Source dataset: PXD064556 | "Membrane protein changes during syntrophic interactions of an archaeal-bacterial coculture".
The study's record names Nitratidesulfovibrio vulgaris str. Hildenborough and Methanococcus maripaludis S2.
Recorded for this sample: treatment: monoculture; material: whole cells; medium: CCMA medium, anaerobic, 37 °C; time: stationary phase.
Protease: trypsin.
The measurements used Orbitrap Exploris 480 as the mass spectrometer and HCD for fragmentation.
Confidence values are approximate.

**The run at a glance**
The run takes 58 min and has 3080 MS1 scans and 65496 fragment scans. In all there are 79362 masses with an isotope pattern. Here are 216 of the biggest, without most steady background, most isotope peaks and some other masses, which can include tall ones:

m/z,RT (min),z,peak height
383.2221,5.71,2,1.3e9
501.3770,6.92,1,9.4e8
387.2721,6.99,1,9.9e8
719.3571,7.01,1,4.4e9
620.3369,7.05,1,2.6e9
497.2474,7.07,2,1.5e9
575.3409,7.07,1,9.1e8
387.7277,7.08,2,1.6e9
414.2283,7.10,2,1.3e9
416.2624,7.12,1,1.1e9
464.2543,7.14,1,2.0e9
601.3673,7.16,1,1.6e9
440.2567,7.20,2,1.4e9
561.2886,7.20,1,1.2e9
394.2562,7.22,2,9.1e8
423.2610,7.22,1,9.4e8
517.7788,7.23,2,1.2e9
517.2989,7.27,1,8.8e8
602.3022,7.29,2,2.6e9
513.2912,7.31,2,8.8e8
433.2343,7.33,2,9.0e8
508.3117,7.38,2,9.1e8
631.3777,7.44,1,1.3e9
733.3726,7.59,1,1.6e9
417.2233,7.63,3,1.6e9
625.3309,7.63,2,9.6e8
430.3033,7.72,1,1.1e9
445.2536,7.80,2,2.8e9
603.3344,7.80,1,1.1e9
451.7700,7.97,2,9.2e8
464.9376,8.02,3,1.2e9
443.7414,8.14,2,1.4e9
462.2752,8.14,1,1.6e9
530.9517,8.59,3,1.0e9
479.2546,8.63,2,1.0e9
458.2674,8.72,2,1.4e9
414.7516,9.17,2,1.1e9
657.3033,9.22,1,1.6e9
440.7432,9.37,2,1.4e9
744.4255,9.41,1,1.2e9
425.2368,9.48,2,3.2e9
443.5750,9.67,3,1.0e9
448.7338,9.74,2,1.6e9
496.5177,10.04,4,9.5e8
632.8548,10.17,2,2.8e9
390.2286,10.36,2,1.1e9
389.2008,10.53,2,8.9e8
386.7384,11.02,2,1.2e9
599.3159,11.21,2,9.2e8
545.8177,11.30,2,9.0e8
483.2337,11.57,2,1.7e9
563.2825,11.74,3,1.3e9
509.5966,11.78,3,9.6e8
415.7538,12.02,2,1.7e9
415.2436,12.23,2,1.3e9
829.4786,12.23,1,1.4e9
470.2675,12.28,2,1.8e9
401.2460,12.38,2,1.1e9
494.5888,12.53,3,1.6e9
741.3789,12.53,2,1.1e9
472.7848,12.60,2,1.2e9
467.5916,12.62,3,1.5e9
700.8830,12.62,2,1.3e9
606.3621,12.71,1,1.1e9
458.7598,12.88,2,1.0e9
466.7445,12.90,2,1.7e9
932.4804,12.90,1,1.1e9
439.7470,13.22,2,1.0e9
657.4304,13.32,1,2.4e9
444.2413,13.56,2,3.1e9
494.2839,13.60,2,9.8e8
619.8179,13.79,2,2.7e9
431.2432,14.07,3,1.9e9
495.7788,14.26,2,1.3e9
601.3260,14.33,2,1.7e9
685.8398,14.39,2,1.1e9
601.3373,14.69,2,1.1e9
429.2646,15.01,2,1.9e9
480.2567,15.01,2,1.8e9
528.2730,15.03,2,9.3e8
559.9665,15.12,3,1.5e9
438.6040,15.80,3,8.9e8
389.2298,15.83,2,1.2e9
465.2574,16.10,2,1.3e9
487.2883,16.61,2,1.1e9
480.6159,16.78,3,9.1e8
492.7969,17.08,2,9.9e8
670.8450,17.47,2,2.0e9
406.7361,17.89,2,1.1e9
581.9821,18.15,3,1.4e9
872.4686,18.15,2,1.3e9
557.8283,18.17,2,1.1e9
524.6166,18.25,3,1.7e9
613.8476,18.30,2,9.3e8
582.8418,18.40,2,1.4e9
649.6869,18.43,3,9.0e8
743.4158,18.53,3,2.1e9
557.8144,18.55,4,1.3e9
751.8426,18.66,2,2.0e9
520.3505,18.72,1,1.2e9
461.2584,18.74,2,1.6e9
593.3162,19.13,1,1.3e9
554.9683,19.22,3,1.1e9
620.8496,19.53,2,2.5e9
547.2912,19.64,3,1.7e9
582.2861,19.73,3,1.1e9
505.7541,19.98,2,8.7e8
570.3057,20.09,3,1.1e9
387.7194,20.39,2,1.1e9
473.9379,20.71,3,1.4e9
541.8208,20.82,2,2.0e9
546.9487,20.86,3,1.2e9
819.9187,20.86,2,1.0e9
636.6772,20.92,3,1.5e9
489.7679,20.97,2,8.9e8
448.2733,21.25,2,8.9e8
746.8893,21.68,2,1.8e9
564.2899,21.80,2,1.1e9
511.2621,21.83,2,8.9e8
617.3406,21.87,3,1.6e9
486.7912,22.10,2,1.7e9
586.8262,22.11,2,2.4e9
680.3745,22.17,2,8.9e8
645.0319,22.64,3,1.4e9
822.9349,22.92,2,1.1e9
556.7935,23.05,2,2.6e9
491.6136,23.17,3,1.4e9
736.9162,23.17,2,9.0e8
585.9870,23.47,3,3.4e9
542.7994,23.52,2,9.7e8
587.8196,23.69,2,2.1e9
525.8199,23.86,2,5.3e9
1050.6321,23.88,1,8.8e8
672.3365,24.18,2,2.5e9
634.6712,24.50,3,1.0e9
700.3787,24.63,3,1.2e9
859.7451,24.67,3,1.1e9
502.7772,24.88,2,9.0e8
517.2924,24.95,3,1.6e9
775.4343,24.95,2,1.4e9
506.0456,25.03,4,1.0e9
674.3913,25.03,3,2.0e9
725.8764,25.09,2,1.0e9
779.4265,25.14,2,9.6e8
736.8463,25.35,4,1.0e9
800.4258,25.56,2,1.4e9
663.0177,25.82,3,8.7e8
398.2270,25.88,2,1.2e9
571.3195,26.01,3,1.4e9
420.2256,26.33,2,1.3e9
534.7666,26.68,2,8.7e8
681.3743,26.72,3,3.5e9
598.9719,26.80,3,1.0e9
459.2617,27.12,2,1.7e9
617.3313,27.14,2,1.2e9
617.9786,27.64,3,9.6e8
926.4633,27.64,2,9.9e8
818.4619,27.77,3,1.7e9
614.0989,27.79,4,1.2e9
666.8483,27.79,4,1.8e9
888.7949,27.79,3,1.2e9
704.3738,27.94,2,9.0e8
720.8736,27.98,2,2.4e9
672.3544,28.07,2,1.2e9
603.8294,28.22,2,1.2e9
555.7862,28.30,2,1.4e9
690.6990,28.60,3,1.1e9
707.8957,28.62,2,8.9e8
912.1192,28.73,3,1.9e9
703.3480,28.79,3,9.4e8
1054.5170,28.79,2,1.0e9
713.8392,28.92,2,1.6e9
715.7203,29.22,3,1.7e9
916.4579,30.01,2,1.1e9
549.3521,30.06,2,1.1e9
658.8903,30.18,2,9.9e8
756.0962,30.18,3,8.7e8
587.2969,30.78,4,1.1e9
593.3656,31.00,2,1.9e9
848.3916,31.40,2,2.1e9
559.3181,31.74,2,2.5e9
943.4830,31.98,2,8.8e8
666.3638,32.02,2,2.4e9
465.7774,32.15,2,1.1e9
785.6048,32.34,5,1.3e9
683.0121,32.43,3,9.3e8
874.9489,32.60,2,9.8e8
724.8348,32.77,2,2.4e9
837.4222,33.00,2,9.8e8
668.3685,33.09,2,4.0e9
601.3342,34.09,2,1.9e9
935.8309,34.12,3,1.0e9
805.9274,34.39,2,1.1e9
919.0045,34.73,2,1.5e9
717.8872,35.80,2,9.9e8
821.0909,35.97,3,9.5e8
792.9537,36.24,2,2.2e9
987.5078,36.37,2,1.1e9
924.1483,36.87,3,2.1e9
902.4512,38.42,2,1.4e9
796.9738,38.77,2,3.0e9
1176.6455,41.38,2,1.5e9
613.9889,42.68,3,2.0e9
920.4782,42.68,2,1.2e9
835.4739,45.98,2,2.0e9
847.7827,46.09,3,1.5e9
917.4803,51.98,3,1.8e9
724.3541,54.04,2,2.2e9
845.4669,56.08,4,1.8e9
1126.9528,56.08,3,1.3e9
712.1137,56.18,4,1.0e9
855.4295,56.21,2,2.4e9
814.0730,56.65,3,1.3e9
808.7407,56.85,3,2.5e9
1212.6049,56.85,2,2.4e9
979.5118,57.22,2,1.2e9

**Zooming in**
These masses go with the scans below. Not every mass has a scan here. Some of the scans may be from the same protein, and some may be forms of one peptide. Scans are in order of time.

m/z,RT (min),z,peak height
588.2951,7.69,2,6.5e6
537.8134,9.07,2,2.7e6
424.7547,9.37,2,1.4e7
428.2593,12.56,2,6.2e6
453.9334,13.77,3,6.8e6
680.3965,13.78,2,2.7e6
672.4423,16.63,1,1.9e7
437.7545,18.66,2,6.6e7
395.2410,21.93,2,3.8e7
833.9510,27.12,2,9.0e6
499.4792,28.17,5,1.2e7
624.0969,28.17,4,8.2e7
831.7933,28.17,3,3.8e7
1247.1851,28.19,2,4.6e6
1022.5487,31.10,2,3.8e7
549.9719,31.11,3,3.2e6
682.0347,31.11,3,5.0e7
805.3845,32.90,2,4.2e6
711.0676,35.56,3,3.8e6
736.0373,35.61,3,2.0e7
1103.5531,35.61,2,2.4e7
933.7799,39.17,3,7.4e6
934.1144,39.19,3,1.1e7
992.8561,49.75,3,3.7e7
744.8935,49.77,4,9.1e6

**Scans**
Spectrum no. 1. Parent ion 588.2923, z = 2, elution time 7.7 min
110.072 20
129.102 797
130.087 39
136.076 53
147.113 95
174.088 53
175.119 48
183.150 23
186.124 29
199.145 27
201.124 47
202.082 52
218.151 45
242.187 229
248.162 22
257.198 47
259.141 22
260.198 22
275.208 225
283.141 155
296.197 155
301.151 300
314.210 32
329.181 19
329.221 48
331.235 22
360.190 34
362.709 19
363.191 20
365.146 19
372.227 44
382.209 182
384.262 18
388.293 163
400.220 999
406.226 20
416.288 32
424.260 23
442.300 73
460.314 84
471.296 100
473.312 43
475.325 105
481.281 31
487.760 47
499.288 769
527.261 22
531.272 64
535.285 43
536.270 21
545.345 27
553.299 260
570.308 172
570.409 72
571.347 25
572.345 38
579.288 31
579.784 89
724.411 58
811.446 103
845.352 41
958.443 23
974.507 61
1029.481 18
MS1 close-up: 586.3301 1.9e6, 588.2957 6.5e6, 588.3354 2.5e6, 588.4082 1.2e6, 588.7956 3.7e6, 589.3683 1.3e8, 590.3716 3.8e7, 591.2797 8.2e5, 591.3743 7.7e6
Fragment assignments: immonium H = 110.07 | y1-H2O = 129.10 | y1-NH3 = 130.09 | immonium Y = 136.08 | y1 = 147.11 | a2 = 174.09 | y2-NH3 = 201.12 | b2 = 202.08 | y2 = 218.15 | y3-NH3 = 314.21 | y3 = 331.24 | y6++ = 362.71 | b3 = 365.15 | y7++ = 406.23 | y8++ = 487.76 | y9++ = 531.27 | precursor-H2O++ = 579.29 | precursor-NH3++ = 579.78 | y6 = 724.41 | y7 = 811.45 | b7 = 845.35 | b8 = 958.44 | y8 = 974.51 | b9 = 1029.48
Candidate peptides:
#1 NSYSHQQLAK (prob. 90%)

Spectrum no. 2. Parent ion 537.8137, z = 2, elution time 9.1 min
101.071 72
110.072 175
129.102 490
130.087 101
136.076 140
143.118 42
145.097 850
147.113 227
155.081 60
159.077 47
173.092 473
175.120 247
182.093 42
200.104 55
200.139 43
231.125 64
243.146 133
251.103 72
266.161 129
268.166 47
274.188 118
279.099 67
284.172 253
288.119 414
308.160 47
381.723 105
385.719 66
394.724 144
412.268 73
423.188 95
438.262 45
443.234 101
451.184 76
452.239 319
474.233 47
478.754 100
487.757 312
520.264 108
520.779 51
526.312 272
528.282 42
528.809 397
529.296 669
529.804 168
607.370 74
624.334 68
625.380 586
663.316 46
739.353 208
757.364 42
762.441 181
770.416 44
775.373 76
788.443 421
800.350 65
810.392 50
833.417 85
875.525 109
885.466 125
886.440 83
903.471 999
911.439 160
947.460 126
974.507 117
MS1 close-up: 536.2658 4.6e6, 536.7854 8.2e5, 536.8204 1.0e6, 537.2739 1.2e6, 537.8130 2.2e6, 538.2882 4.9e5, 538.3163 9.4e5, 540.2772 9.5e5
Fragment assignments: a1 = 101.07 | immonium H = 110.07 | y1 = 175.12 | b2-H2O = 182.09 | b2 = 200.10 | y6++ = 381.72 | y7++ = 438.26 | precursor-H2O++ = 528.81 | precursor-NH3++ = 529.30 | y5-H2O = 607.37 | y5 = 625.38 | y6 = 762.44 | y7 = 875.53
Candidate peptides:
#1 QALHSHILR (prob. 95%)

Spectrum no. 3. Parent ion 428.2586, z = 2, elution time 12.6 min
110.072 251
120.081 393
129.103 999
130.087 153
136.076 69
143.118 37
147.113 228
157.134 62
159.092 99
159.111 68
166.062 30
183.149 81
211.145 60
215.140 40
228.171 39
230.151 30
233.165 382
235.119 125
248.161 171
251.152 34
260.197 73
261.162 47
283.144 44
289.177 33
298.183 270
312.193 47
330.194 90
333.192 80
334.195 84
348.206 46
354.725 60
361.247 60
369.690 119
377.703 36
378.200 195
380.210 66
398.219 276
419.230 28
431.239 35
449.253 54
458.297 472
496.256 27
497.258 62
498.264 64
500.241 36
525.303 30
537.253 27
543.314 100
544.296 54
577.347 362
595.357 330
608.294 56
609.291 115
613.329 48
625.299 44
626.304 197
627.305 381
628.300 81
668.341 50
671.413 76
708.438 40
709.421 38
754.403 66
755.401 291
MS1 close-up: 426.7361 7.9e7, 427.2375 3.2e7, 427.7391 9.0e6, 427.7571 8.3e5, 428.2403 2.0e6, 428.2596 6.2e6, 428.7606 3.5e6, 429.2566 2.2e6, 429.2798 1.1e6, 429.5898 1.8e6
Fragment assignments: immonium H = 110.07 | immonium F = 120.08 | y1-H2O = 129.10 | y1-NH3 = 130.09 | y1 = 147.11 | internal PI-CO = 183.15 | internal PI = 211.15 | internal IT = 215.14 | y2-H2O = 230.15 | a2 = 233.17 | internal HP = 235.12 | y2 = 248.16 | internal IH = 251.15 | b2 = 261.16 | y5-H2O++ = 289.18 | y5++ = 298.18 | internal PIT = 312.19 | internal IHP = 348.21 | y6++ = 354.73 | y3 = 361.25 | b3-H2O = 380.21 | b3 = 398.22 | internal HPIT = 449.25 | y4 = 458.30 | y5-H2O = 577.35 | y5 = 595.36 | y6 = 708.44
Candidate peptides:
#1 FIHPITK (prob. 99%)

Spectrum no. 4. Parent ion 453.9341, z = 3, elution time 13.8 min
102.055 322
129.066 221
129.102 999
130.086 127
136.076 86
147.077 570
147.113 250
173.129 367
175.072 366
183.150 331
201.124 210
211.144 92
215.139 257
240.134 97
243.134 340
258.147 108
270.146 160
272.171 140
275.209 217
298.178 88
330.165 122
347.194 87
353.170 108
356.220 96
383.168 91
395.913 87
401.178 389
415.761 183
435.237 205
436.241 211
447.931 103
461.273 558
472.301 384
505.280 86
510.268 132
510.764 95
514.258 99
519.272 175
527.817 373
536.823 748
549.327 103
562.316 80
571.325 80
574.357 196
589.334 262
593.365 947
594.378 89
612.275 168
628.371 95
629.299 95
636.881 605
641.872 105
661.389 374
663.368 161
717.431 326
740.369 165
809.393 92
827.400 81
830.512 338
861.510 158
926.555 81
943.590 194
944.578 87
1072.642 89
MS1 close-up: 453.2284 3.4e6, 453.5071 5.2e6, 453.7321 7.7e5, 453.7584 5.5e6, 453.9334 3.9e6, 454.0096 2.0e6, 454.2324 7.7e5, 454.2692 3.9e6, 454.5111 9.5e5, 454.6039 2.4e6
Fragment assignments: immonium E = 102.06 | y1-H2O = 129.10 | y1-NH3 = 130.09 | a2 = 147.08 | y1 = 147.11 | internal SL-CO = 173.13 | b2 = 175.07 | internal SL = 201.12 | internal LE-CO = 215.14 | internal LE = 243.13 | y2-H2O = 258.15 | b3-H2O = 270.15 | y3-NH3 = 330.17 | y3 = 347.19 | internal LEI = 356.22 | y10+++ = 395.91 | y7++ = 415.76 | precursor-H2O+++ = 447.93 | y8++ = 472.30 | y9-H2O++ = 527.82 | y9++ = 536.82 | y5-H2O = 571.33 | y5 = 589.33 | y10++ = 593.37 | y11-NH3++ = 628.37 | y11++ = 636.88 | y6 = 717.43 | y7 = 830.51 | y8 = 943.59 | y9 = 1072.64
Candidate peptides:
#1 SSLEILKNKAEK (prob. 99%)
Probably co-isolated: ERDPNKPISISLGEKK, charge 4, m/z 453.51; its peaks: y2 = 275.21 | b3 = 401.18 | y4 = 461.27 | y5 = 574.36 | b5 = 612.28 | y6 = 661.39 | b6 = 740.37 | y8 = 861.51

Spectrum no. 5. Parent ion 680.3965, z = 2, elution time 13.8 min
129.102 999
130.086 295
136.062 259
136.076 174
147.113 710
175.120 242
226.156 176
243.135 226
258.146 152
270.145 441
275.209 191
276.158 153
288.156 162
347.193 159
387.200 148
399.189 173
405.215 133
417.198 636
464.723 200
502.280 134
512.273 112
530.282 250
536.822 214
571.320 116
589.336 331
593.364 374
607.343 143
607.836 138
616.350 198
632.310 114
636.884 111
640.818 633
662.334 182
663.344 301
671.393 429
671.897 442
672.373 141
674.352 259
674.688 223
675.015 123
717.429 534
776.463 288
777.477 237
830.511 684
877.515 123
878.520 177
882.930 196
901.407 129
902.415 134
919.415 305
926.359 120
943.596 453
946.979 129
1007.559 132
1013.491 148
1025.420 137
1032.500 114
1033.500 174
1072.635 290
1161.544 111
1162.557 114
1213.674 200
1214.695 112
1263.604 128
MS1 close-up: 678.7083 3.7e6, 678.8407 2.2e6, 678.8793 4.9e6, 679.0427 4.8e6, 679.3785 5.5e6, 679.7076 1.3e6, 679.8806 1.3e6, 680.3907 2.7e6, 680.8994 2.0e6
The same neutral mass as scan 4, in a different charge state and at about the same time. The peaks in common include scan 4's y5, y6, y7, y8, y9, y9++, y10++ and y11++.
Fragment assignments: y1-H2O = 129.10 | y1-NH3 = 130.09 | y1 = 147.11 | internal LE = 243.14 | y2-H2O = 258.15 | b3-H2O = 270.15 | y2 = 276.16 | b3 = 288.16 | y3 = 347.19 | b4-H2O = 399.19 | b4 = 417.20 | b5-H2O = 512.27 | b5 = 530.28 | y9++ = 536.82 | y5-H2O = 571.32 | y5 = 589.34 | y10++ = 593.36 | b11++ = 607.34 | y11++ = 636.88 | precursor-H2O++ = 671.39 | precursor-H2O++ 13C = 671.90 | y6 = 717.43 | y7 = 830.51 | y8 = 943.60 | y9 = 1072.64 | b11 = 1213.67
Candidate peptides:
#1 SSLEILKNKAEK (prob. 99%)
Probably co-isolated: GIDRSDSTSLETPKFEKK, charge 3, m/z 680.02; its peaks: y2 = 275.21 | y6 = 776.46 | y7 = 877.52 | b9 = 919.42 | b10 = 1032.50 | b11 = 1161.54

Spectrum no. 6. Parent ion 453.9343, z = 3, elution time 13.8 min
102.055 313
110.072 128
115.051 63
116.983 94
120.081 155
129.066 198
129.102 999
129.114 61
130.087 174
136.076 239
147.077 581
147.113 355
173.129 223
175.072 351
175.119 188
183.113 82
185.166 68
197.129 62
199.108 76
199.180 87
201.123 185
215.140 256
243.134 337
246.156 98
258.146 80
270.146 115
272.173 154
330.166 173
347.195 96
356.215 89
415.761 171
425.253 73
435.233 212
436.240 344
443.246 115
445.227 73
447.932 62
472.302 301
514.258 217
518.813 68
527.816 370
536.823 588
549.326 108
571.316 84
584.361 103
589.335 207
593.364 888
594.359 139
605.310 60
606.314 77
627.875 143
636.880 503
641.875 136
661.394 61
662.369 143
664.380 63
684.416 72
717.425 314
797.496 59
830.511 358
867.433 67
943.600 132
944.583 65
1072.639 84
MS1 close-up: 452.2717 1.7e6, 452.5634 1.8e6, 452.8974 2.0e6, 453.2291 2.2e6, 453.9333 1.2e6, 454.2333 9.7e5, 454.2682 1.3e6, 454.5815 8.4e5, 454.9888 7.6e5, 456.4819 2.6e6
Same precursor as scan 4 and at about the same time. The peaks in common include that scan's y7, y7++, y8, y8++, y9, y9++, y10++ and y11++.
Fragment assignments: immonium E = 102.06 | y1-H2O = 129.10 | y1-NH3 = 130.09 | a2 = 147.08 | y1 = 147.11 | internal SL-CO = 173.13 | b2 = 175.07 | internal SL-H2O = 183.11 | internal SL = 201.12 | internal LE-CO = 215.14 | internal LE = 243.13 | y2-H2O = 258.15 | b3-H2O = 270.15 | y3-NH3 = 330.17 | y3 = 347.20 | y7++ = 415.76 | precursor-H2O+++ = 447.93 | y8++ = 472.30 | y9-H2O++ = 527.82 | y9++ = 536.82 | y5-H2O = 571.32 | y10-H2O++ = 584.36 | y5 = 589.34 | y10++ = 593.36 | y11-H2O++ = 627.88 | y11++ = 636.88 | y6 = 717.43 | y7 = 830.51 | y8 = 943.60 | y9 = 1072.64
Candidate peptides:
#1 SSLEILKNKAEK (prob. 99%)

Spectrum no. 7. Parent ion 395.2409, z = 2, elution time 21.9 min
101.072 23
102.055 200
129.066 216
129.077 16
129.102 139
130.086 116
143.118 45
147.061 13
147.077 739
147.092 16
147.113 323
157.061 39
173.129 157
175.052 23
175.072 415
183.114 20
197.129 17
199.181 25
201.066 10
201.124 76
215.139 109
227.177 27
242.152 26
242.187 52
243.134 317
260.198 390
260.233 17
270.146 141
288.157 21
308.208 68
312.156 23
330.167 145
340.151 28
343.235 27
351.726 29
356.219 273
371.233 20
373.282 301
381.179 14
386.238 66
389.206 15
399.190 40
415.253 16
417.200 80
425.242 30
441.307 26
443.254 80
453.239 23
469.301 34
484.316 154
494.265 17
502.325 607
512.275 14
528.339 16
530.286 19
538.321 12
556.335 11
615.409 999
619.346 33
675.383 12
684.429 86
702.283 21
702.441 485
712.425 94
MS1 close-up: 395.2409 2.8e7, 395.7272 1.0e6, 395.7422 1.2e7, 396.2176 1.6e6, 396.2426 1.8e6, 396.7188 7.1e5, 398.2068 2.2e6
Fragment assignments: immonium E = 102.06 | y1-H2O = 129.10 | y1-NH3 = 130.09 | a2 = 147.08 | y1 = 147.11 | b2-H2O = 157.06 | internal SL-CO = 173.13 | b2 = 175.07 | internal SL-H2O = 183.11 | internal IL-CO = 199.18 | internal SL = 201.12 | internal LE-CO = 215.14 | internal IL = 227.18 | y2-H2O = 242.19 | internal LE = 243.13 | y2 = 260.20 | b3-H2O = 270.15 | b3 = 288.16 | y5++ = 308.21 | internal SLE-H2O = 312.16 | internal SLE = 330.17 | y6++ = 351.73 | internal LEI = 356.22 | y3 = 373.28 | precursor-H2O++ = 386.24 | a4 = 389.21 | b4-H2O = 399.19 | b4 = 417.20 | internal SLEI = 443.25 | internal LEIL = 469.30 | y4-H2O = 484.32 | y4 = 502.33 | b5-H2O = 512.28 | b5 = 530.29 | y5 = 615.41 | y6-H2O = 684.43 | y6 = 702.44
Candidate peptides:
#1 SSLEILK (prob. 50%)
#2 SSIEILK (prob. 50%)

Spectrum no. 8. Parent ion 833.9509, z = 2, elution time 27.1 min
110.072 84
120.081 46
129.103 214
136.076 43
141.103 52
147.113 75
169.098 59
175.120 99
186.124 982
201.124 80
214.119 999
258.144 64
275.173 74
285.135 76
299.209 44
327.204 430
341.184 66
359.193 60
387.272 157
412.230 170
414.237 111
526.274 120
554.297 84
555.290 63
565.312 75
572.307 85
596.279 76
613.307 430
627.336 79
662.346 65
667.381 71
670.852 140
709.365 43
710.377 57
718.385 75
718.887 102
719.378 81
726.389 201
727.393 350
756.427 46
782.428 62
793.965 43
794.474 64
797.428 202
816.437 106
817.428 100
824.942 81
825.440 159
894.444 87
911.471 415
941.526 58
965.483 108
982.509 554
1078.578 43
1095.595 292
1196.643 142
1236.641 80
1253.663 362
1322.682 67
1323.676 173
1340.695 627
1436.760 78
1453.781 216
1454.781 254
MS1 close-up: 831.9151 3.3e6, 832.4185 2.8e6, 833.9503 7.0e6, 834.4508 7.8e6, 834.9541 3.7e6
Fragment assignments: immonium H = 110.07 | y1-H2O = 129.10 | y1 = 147.11 | a2 = 186.12 | internal LS = 201.12 | b2 = 214.12 | y2-NH3 = 258.14 | y2 = 275.17 | a3 = 299.21 | b3 = 327.20 | internal LSGT = 359.19 | y3 = 412.23 | b4 = 414.24 | y4 = 526.27 | b6-H2O = 554.30 | b6 = 572.31 | y5-NH3 = 596.28 | y5 = 613.31 | y12++ = 627.34 | b7-H2O = 667.38 | y13++ = 670.85 | y6-NH3 = 709.37 | y14-H2O++ = 718.39 | y14-NH3++ = 718.89 | y6 = 726.39 | y14++ = 727.39 | b8 = 756.43 | y7 = 797.43 | precursor-H2O++ = 824.94 | precursor-NH3++ = 825.44 | y8-NH3 = 894.44 | y8 = 911.47 | y9-NH3 = 965.48 | y9 = 982.51 | y10 = 1095.60 | y11 = 1196.64 | y12-NH3 = 1236.64 | y12 = 1253.66 | y13-H2O = 1322.68 | y13-NH3 = 1323.68 | y13 = 1340.70 | y14-NH3 = 1436.76 | y14 = 1453.78 | y14 13C = 1454.78
Candidate peptides:
#1 NVLSGTLANAISNHQK (prob. 99%)

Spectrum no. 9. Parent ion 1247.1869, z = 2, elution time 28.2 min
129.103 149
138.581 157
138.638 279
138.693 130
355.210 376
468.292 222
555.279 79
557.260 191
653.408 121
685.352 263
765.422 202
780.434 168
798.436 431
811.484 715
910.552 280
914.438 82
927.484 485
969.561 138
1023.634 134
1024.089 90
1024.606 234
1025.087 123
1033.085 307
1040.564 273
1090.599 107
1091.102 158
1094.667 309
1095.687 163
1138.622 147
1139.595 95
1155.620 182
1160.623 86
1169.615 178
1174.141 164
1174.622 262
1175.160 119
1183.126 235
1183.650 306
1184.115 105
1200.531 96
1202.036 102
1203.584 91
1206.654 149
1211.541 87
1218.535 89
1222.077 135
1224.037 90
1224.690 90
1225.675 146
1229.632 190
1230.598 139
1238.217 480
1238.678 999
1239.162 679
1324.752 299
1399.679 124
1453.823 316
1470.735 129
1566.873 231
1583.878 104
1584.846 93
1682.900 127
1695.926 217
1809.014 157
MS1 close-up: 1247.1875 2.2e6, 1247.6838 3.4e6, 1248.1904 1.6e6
Fragment assignments: y1-H2O = 129.10 | y3 = 355.21 | y4 = 468.29 | b5 = 557.26 | y6 = 653.41 | b6 = 685.35 | b7-H2O = 780.43 | b7 = 798.44 | y8 = 811.48 | y9 = 910.55 | b8 = 927.48 | y10 = 1023.63 | y19-H2O++ = 1024.09 | y19++ = 1033.09 | b9 = 1040.56 | y20++ = 1090.60 | y20++ 13C = 1091.10 | y11 = 1094.67 | b21++ = 1138.62 | b10 = 1169.62 | b22++ = 1174.14 | precursor-NH3++ = 1238.68 | y13 = 1324.75 | b12 = 1399.68 | y14 = 1453.82 | b13 = 1470.74 | y15 = 1566.87 | b15 = 1682.90 | y16 = 1695.93 | y17 = 1809.01
Candidate peptides:
#1 LAEDQKLELETEALVGTGKIHAK (prob. 99%)

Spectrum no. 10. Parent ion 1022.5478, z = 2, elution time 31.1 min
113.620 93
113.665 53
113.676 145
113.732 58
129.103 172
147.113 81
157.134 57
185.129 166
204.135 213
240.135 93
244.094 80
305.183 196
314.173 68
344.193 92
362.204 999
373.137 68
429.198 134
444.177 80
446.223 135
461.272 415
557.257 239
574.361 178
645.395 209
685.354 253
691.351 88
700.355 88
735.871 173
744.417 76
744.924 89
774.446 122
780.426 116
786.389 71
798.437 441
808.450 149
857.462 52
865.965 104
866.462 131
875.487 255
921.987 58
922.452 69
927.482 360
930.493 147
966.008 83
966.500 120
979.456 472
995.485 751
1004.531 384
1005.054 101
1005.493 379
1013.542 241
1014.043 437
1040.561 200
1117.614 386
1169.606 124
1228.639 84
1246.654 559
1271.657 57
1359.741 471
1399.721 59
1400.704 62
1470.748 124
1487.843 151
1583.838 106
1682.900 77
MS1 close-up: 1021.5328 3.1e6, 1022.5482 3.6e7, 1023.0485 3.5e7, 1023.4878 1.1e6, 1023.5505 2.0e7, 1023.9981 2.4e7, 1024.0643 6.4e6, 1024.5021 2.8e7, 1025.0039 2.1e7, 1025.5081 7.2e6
Compared with scan 9, this peptide measures about 449.28 Da lighter. The peaks in common include that scan's b5, b6, b7, b8, b9, b10, b13 and b15. Shifted by that mass: that scan's y6 to 204.14 (y2 here), y8 to 362.20 (y4 here), y9 to 461.27 (y5 here), y10 to 574.36 (y6 here), y11 to 645.40 (y7 here).
Fragment assignments: y1-H2O = 129.10 | y1 = 147.11 | a2 = 157.13 | b2 = 185.13 | y2 = 204.14 | internal DQ = 244.09 | y3 = 305.18 | b3 = 314.17 | y4-H2O = 344.19 | y4 = 362.20 | internal EDQ = 373.14 | b4 = 429.20 | internal AEDQ = 444.18 | y5 = 461.27 | b5 = 557.26 | y6 = 574.36 | y7 = 645.40 | b6 = 685.35 | b12-H2O++ = 691.35 | b12++ = 700.36 | b13++ = 735.87 | y14++ = 744.42 | y14++ 13C = 744.92 | y8 = 774.45 | b7-H2O = 780.43 | b7 = 798.44 | y15++ = 808.45 | y16++ = 865.97 | y16++ 13C = 866.46 | y9 = 875.49 | y17-NH3++ = 921.99 | b8 = 927.48 | y17++ = 930.49 | y18++ = 966.01 | y10 = 1004.53 | precursor-H2O++ = 1013.54 | precursor-NH3++ = 1014.04 | b9 = 1040.56 | y11 = 1117.61 | b10 = 1169.61 | y12-H2O = 1228.64 | y12 = 1246.65 | y13 = 1359.74 | b13 = 1470.75 | y14 = 1487.84 | b14 = 1583.84 | b15 = 1682.90
Candidate peptides:
#1 LAEDQKLELETEALVGTGK (prob. 99%)

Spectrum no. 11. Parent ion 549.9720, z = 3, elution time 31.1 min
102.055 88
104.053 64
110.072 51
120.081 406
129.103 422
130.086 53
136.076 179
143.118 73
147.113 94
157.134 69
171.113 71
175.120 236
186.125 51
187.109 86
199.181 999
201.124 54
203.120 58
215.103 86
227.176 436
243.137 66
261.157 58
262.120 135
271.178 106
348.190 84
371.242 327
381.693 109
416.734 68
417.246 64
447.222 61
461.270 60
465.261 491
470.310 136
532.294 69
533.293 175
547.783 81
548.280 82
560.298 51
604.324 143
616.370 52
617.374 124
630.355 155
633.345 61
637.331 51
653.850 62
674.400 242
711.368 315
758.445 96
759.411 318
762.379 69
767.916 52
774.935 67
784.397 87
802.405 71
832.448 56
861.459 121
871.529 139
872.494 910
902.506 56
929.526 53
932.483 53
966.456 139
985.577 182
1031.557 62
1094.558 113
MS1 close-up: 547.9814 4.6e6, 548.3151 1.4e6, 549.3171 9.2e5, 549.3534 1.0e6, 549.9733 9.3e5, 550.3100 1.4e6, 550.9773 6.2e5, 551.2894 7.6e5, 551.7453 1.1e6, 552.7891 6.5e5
Fragment assignments: immonium E = 102.06 | immonium F = 120.08 | y1-H2O = 129.10 | y1-NH3 = 130.09 | y1 = 147.11 | a2 = 199.18 | b2 = 227.18 | y2 = 261.16 | y3 = 348.19 | y4 = 461.27 | y9++ = 547.78 | y9++ 13C = 548.28 | y10++ = 604.32 | y11++ = 653.85 | y12++ = 711.37 | y13++ = 767.92 | y8 = 966.46 | y9 = 1094.56
Candidate peptides:
#1 LIDVLKDNFELSNK (prob. 99%)

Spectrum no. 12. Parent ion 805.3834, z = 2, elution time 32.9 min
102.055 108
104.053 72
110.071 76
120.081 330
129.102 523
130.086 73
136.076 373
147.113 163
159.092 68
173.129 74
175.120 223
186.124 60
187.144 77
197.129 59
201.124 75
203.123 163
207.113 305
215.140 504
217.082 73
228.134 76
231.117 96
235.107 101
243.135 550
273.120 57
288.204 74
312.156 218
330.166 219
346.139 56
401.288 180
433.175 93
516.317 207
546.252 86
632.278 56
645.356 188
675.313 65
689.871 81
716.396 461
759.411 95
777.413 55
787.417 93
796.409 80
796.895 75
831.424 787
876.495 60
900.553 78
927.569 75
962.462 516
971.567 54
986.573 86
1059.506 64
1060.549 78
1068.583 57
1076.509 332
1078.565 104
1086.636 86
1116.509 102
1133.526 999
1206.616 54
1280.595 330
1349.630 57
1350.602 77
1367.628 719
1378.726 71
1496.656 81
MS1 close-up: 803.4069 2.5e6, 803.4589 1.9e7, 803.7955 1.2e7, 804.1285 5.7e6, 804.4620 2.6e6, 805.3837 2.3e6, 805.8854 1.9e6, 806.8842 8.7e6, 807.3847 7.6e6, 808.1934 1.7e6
Fragment assignments: immonium E = 102.06 | immonium M = 104.05 | immonium F = 120.08 | y1 = 175.12 | internal SF-CO = 207.11 | a2 = 215.14 | internal ES = 217.08 | internal SF = 235.11 | b2 = 243.14 | y2 = 288.20 | b3-H2O = 312.16 | b3 = 330.17 | y3 = 401.29 | y4 = 516.32 | y5 = 645.36 | y12-H2O++ = 675.31 | y6 = 716.40 | y7 = 831.42 | y8 = 962.46 | y9 = 1076.51 | y10-NH3 = 1116.51 | y10 = 1133.53 | y11 = 1280.60 | y12-H2O = 1349.63 | y12-NH3 = 1350.60 | y12 = 1367.63 | y13 = 1496.66
Candidate peptides:
#1 IESFGNMDAEDIIR (prob. 99%)

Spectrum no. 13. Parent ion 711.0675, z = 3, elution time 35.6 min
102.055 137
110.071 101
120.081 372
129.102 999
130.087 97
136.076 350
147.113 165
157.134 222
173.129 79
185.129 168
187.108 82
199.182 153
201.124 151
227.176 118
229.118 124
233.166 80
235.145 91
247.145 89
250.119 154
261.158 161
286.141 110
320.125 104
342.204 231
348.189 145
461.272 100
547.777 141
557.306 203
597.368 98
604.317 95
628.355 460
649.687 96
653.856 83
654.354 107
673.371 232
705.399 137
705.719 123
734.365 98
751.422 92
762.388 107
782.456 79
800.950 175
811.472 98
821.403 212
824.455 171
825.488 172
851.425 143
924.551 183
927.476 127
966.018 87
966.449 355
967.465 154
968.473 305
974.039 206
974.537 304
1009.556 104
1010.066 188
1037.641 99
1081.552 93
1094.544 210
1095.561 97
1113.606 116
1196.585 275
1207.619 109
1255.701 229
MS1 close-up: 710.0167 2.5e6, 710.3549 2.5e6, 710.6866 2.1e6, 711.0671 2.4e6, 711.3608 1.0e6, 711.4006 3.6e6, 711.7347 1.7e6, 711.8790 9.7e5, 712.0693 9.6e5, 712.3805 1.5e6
Against scan 11, the neutral mass is about 483.29 Da heavier. Shared peaks include that scan's y2, y3, y4, y8, y9, y9++, y10++ and y11++. Moved by the same mass, divided by the ion's charge: that scan's y13++ to 1009.56 (y18++ here).
Fragment assignments: immonium E = 102.06 | immonium F = 120.08 | y1-H2O = 129.10 | y1-NH3 = 130.09 | y1 = 147.11 | a2 = 157.13 | b2 = 185.13 | y2 = 261.16 | internal LID = 342.20 | y3 = 348.19 | y4 = 461.27 | y9++ = 547.78 | b6 = 597.37 | y10++ = 604.32 | y17+++ = 649.69 | y11++ = 653.86 | y11++ 13C = 654.35 | y18+++ = 673.37 | precursor-NH3+++ = 705.40 | y14++ = 824.46 | b8 = 825.49 | y7 = 851.43 | b9 = 924.55 | y8 = 966.45 | y17++ = 974.04 | y17++ 13C = 974.54 | y18++ = 1009.56 | y18++ 13C = 1010.07 | b10 = 1037.64 | y9 = 1094.54 | y10 = 1207.62
Candidate peptides:
#1 IAGNKLIDVLKDNFELSNK (prob. 99%)

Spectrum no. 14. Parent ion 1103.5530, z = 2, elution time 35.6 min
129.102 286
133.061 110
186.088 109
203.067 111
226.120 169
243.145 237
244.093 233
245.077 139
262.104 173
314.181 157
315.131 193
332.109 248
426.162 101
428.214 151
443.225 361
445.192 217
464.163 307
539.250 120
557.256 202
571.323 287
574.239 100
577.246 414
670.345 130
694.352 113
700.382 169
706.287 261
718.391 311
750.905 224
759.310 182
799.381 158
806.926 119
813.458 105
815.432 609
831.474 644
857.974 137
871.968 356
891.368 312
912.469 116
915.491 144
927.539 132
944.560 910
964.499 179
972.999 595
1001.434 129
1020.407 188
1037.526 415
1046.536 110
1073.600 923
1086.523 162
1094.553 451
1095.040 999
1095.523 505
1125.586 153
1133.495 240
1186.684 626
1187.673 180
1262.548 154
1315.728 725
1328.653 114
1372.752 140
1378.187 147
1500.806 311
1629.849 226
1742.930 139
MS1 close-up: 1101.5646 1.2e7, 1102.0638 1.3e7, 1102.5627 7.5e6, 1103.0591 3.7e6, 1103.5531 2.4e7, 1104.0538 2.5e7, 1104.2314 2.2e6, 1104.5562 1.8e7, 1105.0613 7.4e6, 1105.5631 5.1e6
Fragment assignments: y1 = 133.06 | internal GQ = 186.09 | internal SD = 203.07 | b2-NH3 = 226.12 | b2 = 243.15 | y2-H2O = 244.09 | y2-NH3 = 245.08 | y2 = 262.10 | b3 = 314.18 | internal EGQ = 315.13 | internal SDE = 332.11 | internal LEGQ = 428.21 | b4 = 443.23 | internal ELSD = 445.19 | y4 = 464.16 | b5 = 571.32 | y5 = 577.25 | b6-H2O = 700.38 | y6 = 706.29 | b6 = 718.39 | b13++ = 750.91 | b14-NH3++ = 806.93 | b7-H2O = 813.46 | b14++ = 815.43 | b7 = 831.47 | b15++ = 871.97 | y8 = 891.37 | b16++ = 915.49 | b8-NH3 = 927.54 | b8 = 944.56 | b17-NH3++ = 964.50 | b17++ = 973.00 | y9 = 1020.41 | b18++ = 1037.53 | y18++ = 1046.54 | b9 = 1073.60 | precursor-H2O++ = 1094.55 | precursor-NH3++ = 1095.04 | y10 = 1133.50 | b10 = 1186.68 | y11 = 1262.55 | b11 = 1315.73 | b12 = 1372.75 | b13 = 1500.81 | b14 = 1629.85 | b15 = 1742.93
Candidate peptides:
#1 NKAEKFLLELEGQELSDEN (prob. 99%)

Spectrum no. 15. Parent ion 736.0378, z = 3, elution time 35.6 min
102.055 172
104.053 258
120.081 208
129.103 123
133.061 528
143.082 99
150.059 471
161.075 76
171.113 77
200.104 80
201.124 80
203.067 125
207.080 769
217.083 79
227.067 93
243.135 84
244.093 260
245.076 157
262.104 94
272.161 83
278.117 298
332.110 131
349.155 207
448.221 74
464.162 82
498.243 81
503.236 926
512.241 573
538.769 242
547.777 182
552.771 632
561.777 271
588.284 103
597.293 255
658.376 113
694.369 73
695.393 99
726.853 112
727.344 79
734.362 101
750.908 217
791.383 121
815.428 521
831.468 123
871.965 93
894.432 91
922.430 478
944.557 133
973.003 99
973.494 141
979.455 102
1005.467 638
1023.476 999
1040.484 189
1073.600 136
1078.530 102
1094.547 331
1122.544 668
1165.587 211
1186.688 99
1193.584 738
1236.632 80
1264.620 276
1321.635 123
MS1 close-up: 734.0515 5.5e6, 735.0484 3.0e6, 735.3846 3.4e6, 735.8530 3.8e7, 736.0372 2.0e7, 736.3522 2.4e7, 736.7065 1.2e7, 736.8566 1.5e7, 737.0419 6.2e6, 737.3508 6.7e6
The same neutral mass as scan 14, in a different charge state and at about the same time. The peaks in common include that scan's b10, b13++, b14++, b15++, b17++, y1, y2 and y4.
Fragment assignments: immonium E = 102.06 | immonium F = 120.08 | y1 = 133.06 | y2-H2O = 244.09 | y2-NH3 = 245.08 | y2 = 262.10 | y4 = 464.16 | b11++ = 658.38 | b13++ = 750.91 | b14++ = 815.43 | b7 = 831.47 | b15++ = 871.97 | b8 = 944.56 | b17++ = 973.00 | b9 = 1073.60 | b10 = 1186.69
Candidate peptides:
#1 NKAEKFLLELEGQELSDEN (prob. 98%)

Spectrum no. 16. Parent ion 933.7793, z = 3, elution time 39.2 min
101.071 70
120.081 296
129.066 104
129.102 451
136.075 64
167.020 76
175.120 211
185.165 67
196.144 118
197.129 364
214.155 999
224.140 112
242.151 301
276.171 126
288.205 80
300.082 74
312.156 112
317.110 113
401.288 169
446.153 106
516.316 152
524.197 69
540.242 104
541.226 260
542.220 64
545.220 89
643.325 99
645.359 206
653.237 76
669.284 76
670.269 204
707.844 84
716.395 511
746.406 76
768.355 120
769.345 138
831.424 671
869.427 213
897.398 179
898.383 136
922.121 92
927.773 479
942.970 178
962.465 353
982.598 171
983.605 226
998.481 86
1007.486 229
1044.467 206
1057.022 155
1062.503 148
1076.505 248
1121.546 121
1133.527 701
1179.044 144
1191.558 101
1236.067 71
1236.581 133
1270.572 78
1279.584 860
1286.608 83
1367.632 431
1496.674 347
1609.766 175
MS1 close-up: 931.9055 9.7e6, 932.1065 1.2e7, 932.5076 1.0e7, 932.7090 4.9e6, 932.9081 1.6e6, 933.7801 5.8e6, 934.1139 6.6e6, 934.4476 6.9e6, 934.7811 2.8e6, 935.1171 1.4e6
Against scan 12, the neutral mass is about 1189.56 Da heavier. Recurring here: that scan's y5, y6, y7, y8, y9, y10, y12 and y13.
Fragment assignments: a1 = 101.07 | immonium F = 120.08 | y1 = 175.12 | a2 = 214.16 | b2-H2O = 224.14 | b2 = 242.15 | internal FK = 276.17 | y2 = 288.21 | b3-NH3 = 312.16 | internal SND = 317.11 | y3 = 401.29 | internal SNDE = 446.15 | y4 = 516.32 | b5-H2O = 540.24 | b5-NH3 = 541.23 | b11-H2O++ = 643.33 | y5 = 645.36 | b6-H2O = 669.28 | b6-NH3 = 670.27 | b12-H2O++ = 707.84 | y6 = 716.40 | b7-H2O = 768.36 | b7-NH3 = 769.35 | y7 = 831.42 | y15++ = 869.43 | b8-H2O = 897.40 | b8-NH3 = 898.38 | precursor-H2O+++ = 927.77 | y16++ = 942.97 | y8 = 962.47 | y17-H2O++ = 998.48 | y17++ = 1007.49 | b9-H2O = 1044.47 | y18++ = 1057.02 | y9 = 1076.51 | y19++ = 1121.55 | y10 = 1133.53 | y20++ = 1179.04 | y21++ = 1236.07 | y22++ = 1279.58 | y12 = 1367.63 | y13 = 1496.67 | y14 = 1609.77
Candidate peptides:
#1 QISNDEVEFKIESFGNMDAEDIIR (prob. 99%)

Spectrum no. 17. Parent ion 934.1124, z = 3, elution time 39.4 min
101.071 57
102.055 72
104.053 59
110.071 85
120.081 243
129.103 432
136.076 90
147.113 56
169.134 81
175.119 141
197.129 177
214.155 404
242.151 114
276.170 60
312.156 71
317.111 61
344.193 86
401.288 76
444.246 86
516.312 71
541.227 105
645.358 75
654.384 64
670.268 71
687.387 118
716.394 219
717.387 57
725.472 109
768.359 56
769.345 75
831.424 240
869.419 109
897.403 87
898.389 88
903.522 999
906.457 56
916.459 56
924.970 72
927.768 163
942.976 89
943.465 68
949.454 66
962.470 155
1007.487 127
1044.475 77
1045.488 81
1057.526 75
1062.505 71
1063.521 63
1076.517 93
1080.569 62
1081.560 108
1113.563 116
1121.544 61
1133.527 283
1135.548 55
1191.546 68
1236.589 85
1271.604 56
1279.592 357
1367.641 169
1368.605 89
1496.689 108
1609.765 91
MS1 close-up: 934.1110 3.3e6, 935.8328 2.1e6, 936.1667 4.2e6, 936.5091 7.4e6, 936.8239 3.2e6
Fragment assignments: a1 = 101.07 | immonium E = 102.06 | immonium M = 104.05 | immonium F = 120.08 | y1 = 175.12 | a2 = 214.16 | b2 = 242.15 | internal FK = 276.17 | b3-NH3 = 312.16 | internal SND = 317.11 | y3 = 401.29 | y4 = 516.31 | b5-NH3 = 541.23 | y5 = 645.36 | b6-NH3 = 670.27 | y6 = 716.39 | b7-H2O = 768.36 | b7-NH3 = 769.35 | y7 = 831.42 | y15++ = 869.42 | b8-H2O = 897.40 | b8-NH3 = 898.39 | precursor-H2O+++ = 927.77 | y16++ = 942.98 | y8 = 962.47 | y17++ = 1007.49 | b9-H2O = 1044.48 | b9-H2O 13C = 1045.49 | y9 = 1076.52 | y19++ = 1121.54 | y10 = 1133.53 | y22++ = 1279.59 | y12 = 1367.64 | y13 = 1496.69 | y14 = 1609.77
Candidate peptides:
#1 QISNDEVEFKIESFGNMDAEDIIR with an M+1 precursor (prob. 99%)

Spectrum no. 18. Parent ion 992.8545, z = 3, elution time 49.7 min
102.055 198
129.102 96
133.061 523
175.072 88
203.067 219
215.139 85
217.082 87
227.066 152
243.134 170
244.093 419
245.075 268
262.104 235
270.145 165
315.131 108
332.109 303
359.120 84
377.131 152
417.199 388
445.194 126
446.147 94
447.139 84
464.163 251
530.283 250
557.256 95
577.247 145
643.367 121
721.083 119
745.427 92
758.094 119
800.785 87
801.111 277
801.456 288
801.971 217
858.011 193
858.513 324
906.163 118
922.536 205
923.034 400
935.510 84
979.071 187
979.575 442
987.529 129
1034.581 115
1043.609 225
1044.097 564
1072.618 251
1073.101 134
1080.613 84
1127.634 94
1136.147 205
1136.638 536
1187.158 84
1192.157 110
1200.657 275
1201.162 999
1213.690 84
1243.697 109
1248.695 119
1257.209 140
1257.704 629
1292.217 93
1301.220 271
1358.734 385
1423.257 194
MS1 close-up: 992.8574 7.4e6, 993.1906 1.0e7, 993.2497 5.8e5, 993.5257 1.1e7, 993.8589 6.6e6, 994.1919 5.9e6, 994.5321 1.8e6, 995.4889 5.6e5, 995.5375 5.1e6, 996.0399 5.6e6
Against scan 15, the neutral mass is about 770.45 Da heavier. Recurring here: that scan's y1, y2 and y4. Shifted by that mass, divided by the ion's charge: scan 15's b14++ to 1200.66 (b21++ here), b15++ to 1257.21 (b22++ here).
Fragment assignments: immonium E = 102.06 | y1 = 133.06 | b2 = 175.07 | internal SD = 203.07 | internal LE-CO = 215.14 | internal LE = 243.13 | y2-H2O = 244.09 | y2-NH3 = 245.08 | y2 = 262.10 | b3-H2O = 270.15 | internal EGQ = 315.13 | internal SDE = 332.11 | y3-H2O = 359.12 | y3 = 377.13 | b4 = 417.20 | internal ELSD = 445.19 | y4-NH3 = 447.14 | y4 = 464.16 | b5 = 530.28 | y5 = 577.25 | b6 = 643.37 | b15++ = 858.01 | b15++ 13C = 858.51 | b16++ = 922.54 | b16++ 13C = 923.03 | b17++ = 979.07 | b18-H2O++ = 1034.58 | b21++ = 1200.66 | b11 = 1213.69 | b22-NH3++ = 1248.70 | b22++ = 1257.21
Candidate peptides:
#1 SSLEILKNKAEKFLLELEGQELSDEN (prob. 99%)

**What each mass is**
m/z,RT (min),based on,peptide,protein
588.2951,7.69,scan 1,NSYSHQQLAK,"Pseudouridine synthase:Pseudouridine synthase, Rlu. Related protein (Q6LYI1)"
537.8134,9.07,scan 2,QALHSHILR,"Pseudouridine synthase:Pseudouridine synthase, Rlu. Related protein (Q6LYI1)"
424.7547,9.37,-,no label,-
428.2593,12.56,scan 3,FIHPITK,"Pseudouridine synthase:Pseudouridine synthase, Rlu. Related protein (Q6LYI1)"
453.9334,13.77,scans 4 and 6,SSLEILKNKAEK,rpo3
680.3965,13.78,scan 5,SSLEILKNKAEK,rpo3
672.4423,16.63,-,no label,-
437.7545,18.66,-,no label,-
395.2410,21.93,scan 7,SSLEILK (I or L uncertain),rpo3
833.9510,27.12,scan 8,NVLSGTLANAISNHQK,"Pseudouridine synthase:Pseudouridine synthase, Rlu. Related protein (Q6LYI1)"
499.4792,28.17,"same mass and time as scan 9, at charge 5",LAEDQKLELETEALVGTGKIHAK,rpo3
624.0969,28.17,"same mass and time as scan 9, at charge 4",LAEDQKLELETEALVGTGKIHAK,rpo3
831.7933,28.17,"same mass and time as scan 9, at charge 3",LAEDQKLELETEALVGTGKIHAK,rpo3
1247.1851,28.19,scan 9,LAEDQKLELETEALVGTGKIHAK,rpo3
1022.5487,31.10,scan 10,LAEDQKLELETEALVGTGK,rpo3
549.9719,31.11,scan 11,LIDVLKDNFELSNK,"Pseudouridine synthase:Pseudouridine synthase, Rlu. Related protein (Q6LYI1)"
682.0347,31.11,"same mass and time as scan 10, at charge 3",LAEDQKLELETEALVGTGK,rpo3
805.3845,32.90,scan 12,IESFGNMDAEDIIR,rpo3
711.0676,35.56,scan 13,IAGNKLIDVLKDNFELSNK,"Pseudouridine synthase:Pseudouridine synthase, Rlu. Related protein (Q6LYI1)"
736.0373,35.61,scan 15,NKAEKFLLELEGQELSDEN,rpo3
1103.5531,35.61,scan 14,NKAEKFLLELEGQELSDEN,rpo3
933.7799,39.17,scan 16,QISNDEVEFKIESFGNMDAEDIIR,rpo3
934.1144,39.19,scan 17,QISNDEVEFKIESFGNMDAEDIIR with an M+1 precursor,rpo3
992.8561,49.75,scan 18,SSLEILKNKAEKFLLELEGQELSDEN,rpo3
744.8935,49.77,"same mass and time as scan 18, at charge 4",SSLEILKNKAEKFLLELEGQELSDEN,rpo3

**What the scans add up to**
- Scans 1, 2, 3, 8, 11 and 13: 6 peptides of Pseudouridine synthase:Pseudouridine synthase, Rlu. Related protein (MMP1010, Q6LYI1). These scans cover residues 16-34, 107-122, 149-158 and 261-276 of its 297 residues.
- Scans 4, 5, 6, 7, 9, 10, 12, 14, 15, 16, 17 and 18: 8 peptides of DNA-directed RNA polymerase subunit Rpo3 (rpo3, A0A7J9P4R7). These scans cover residues 117-139 and 149-198 of its 198 residues.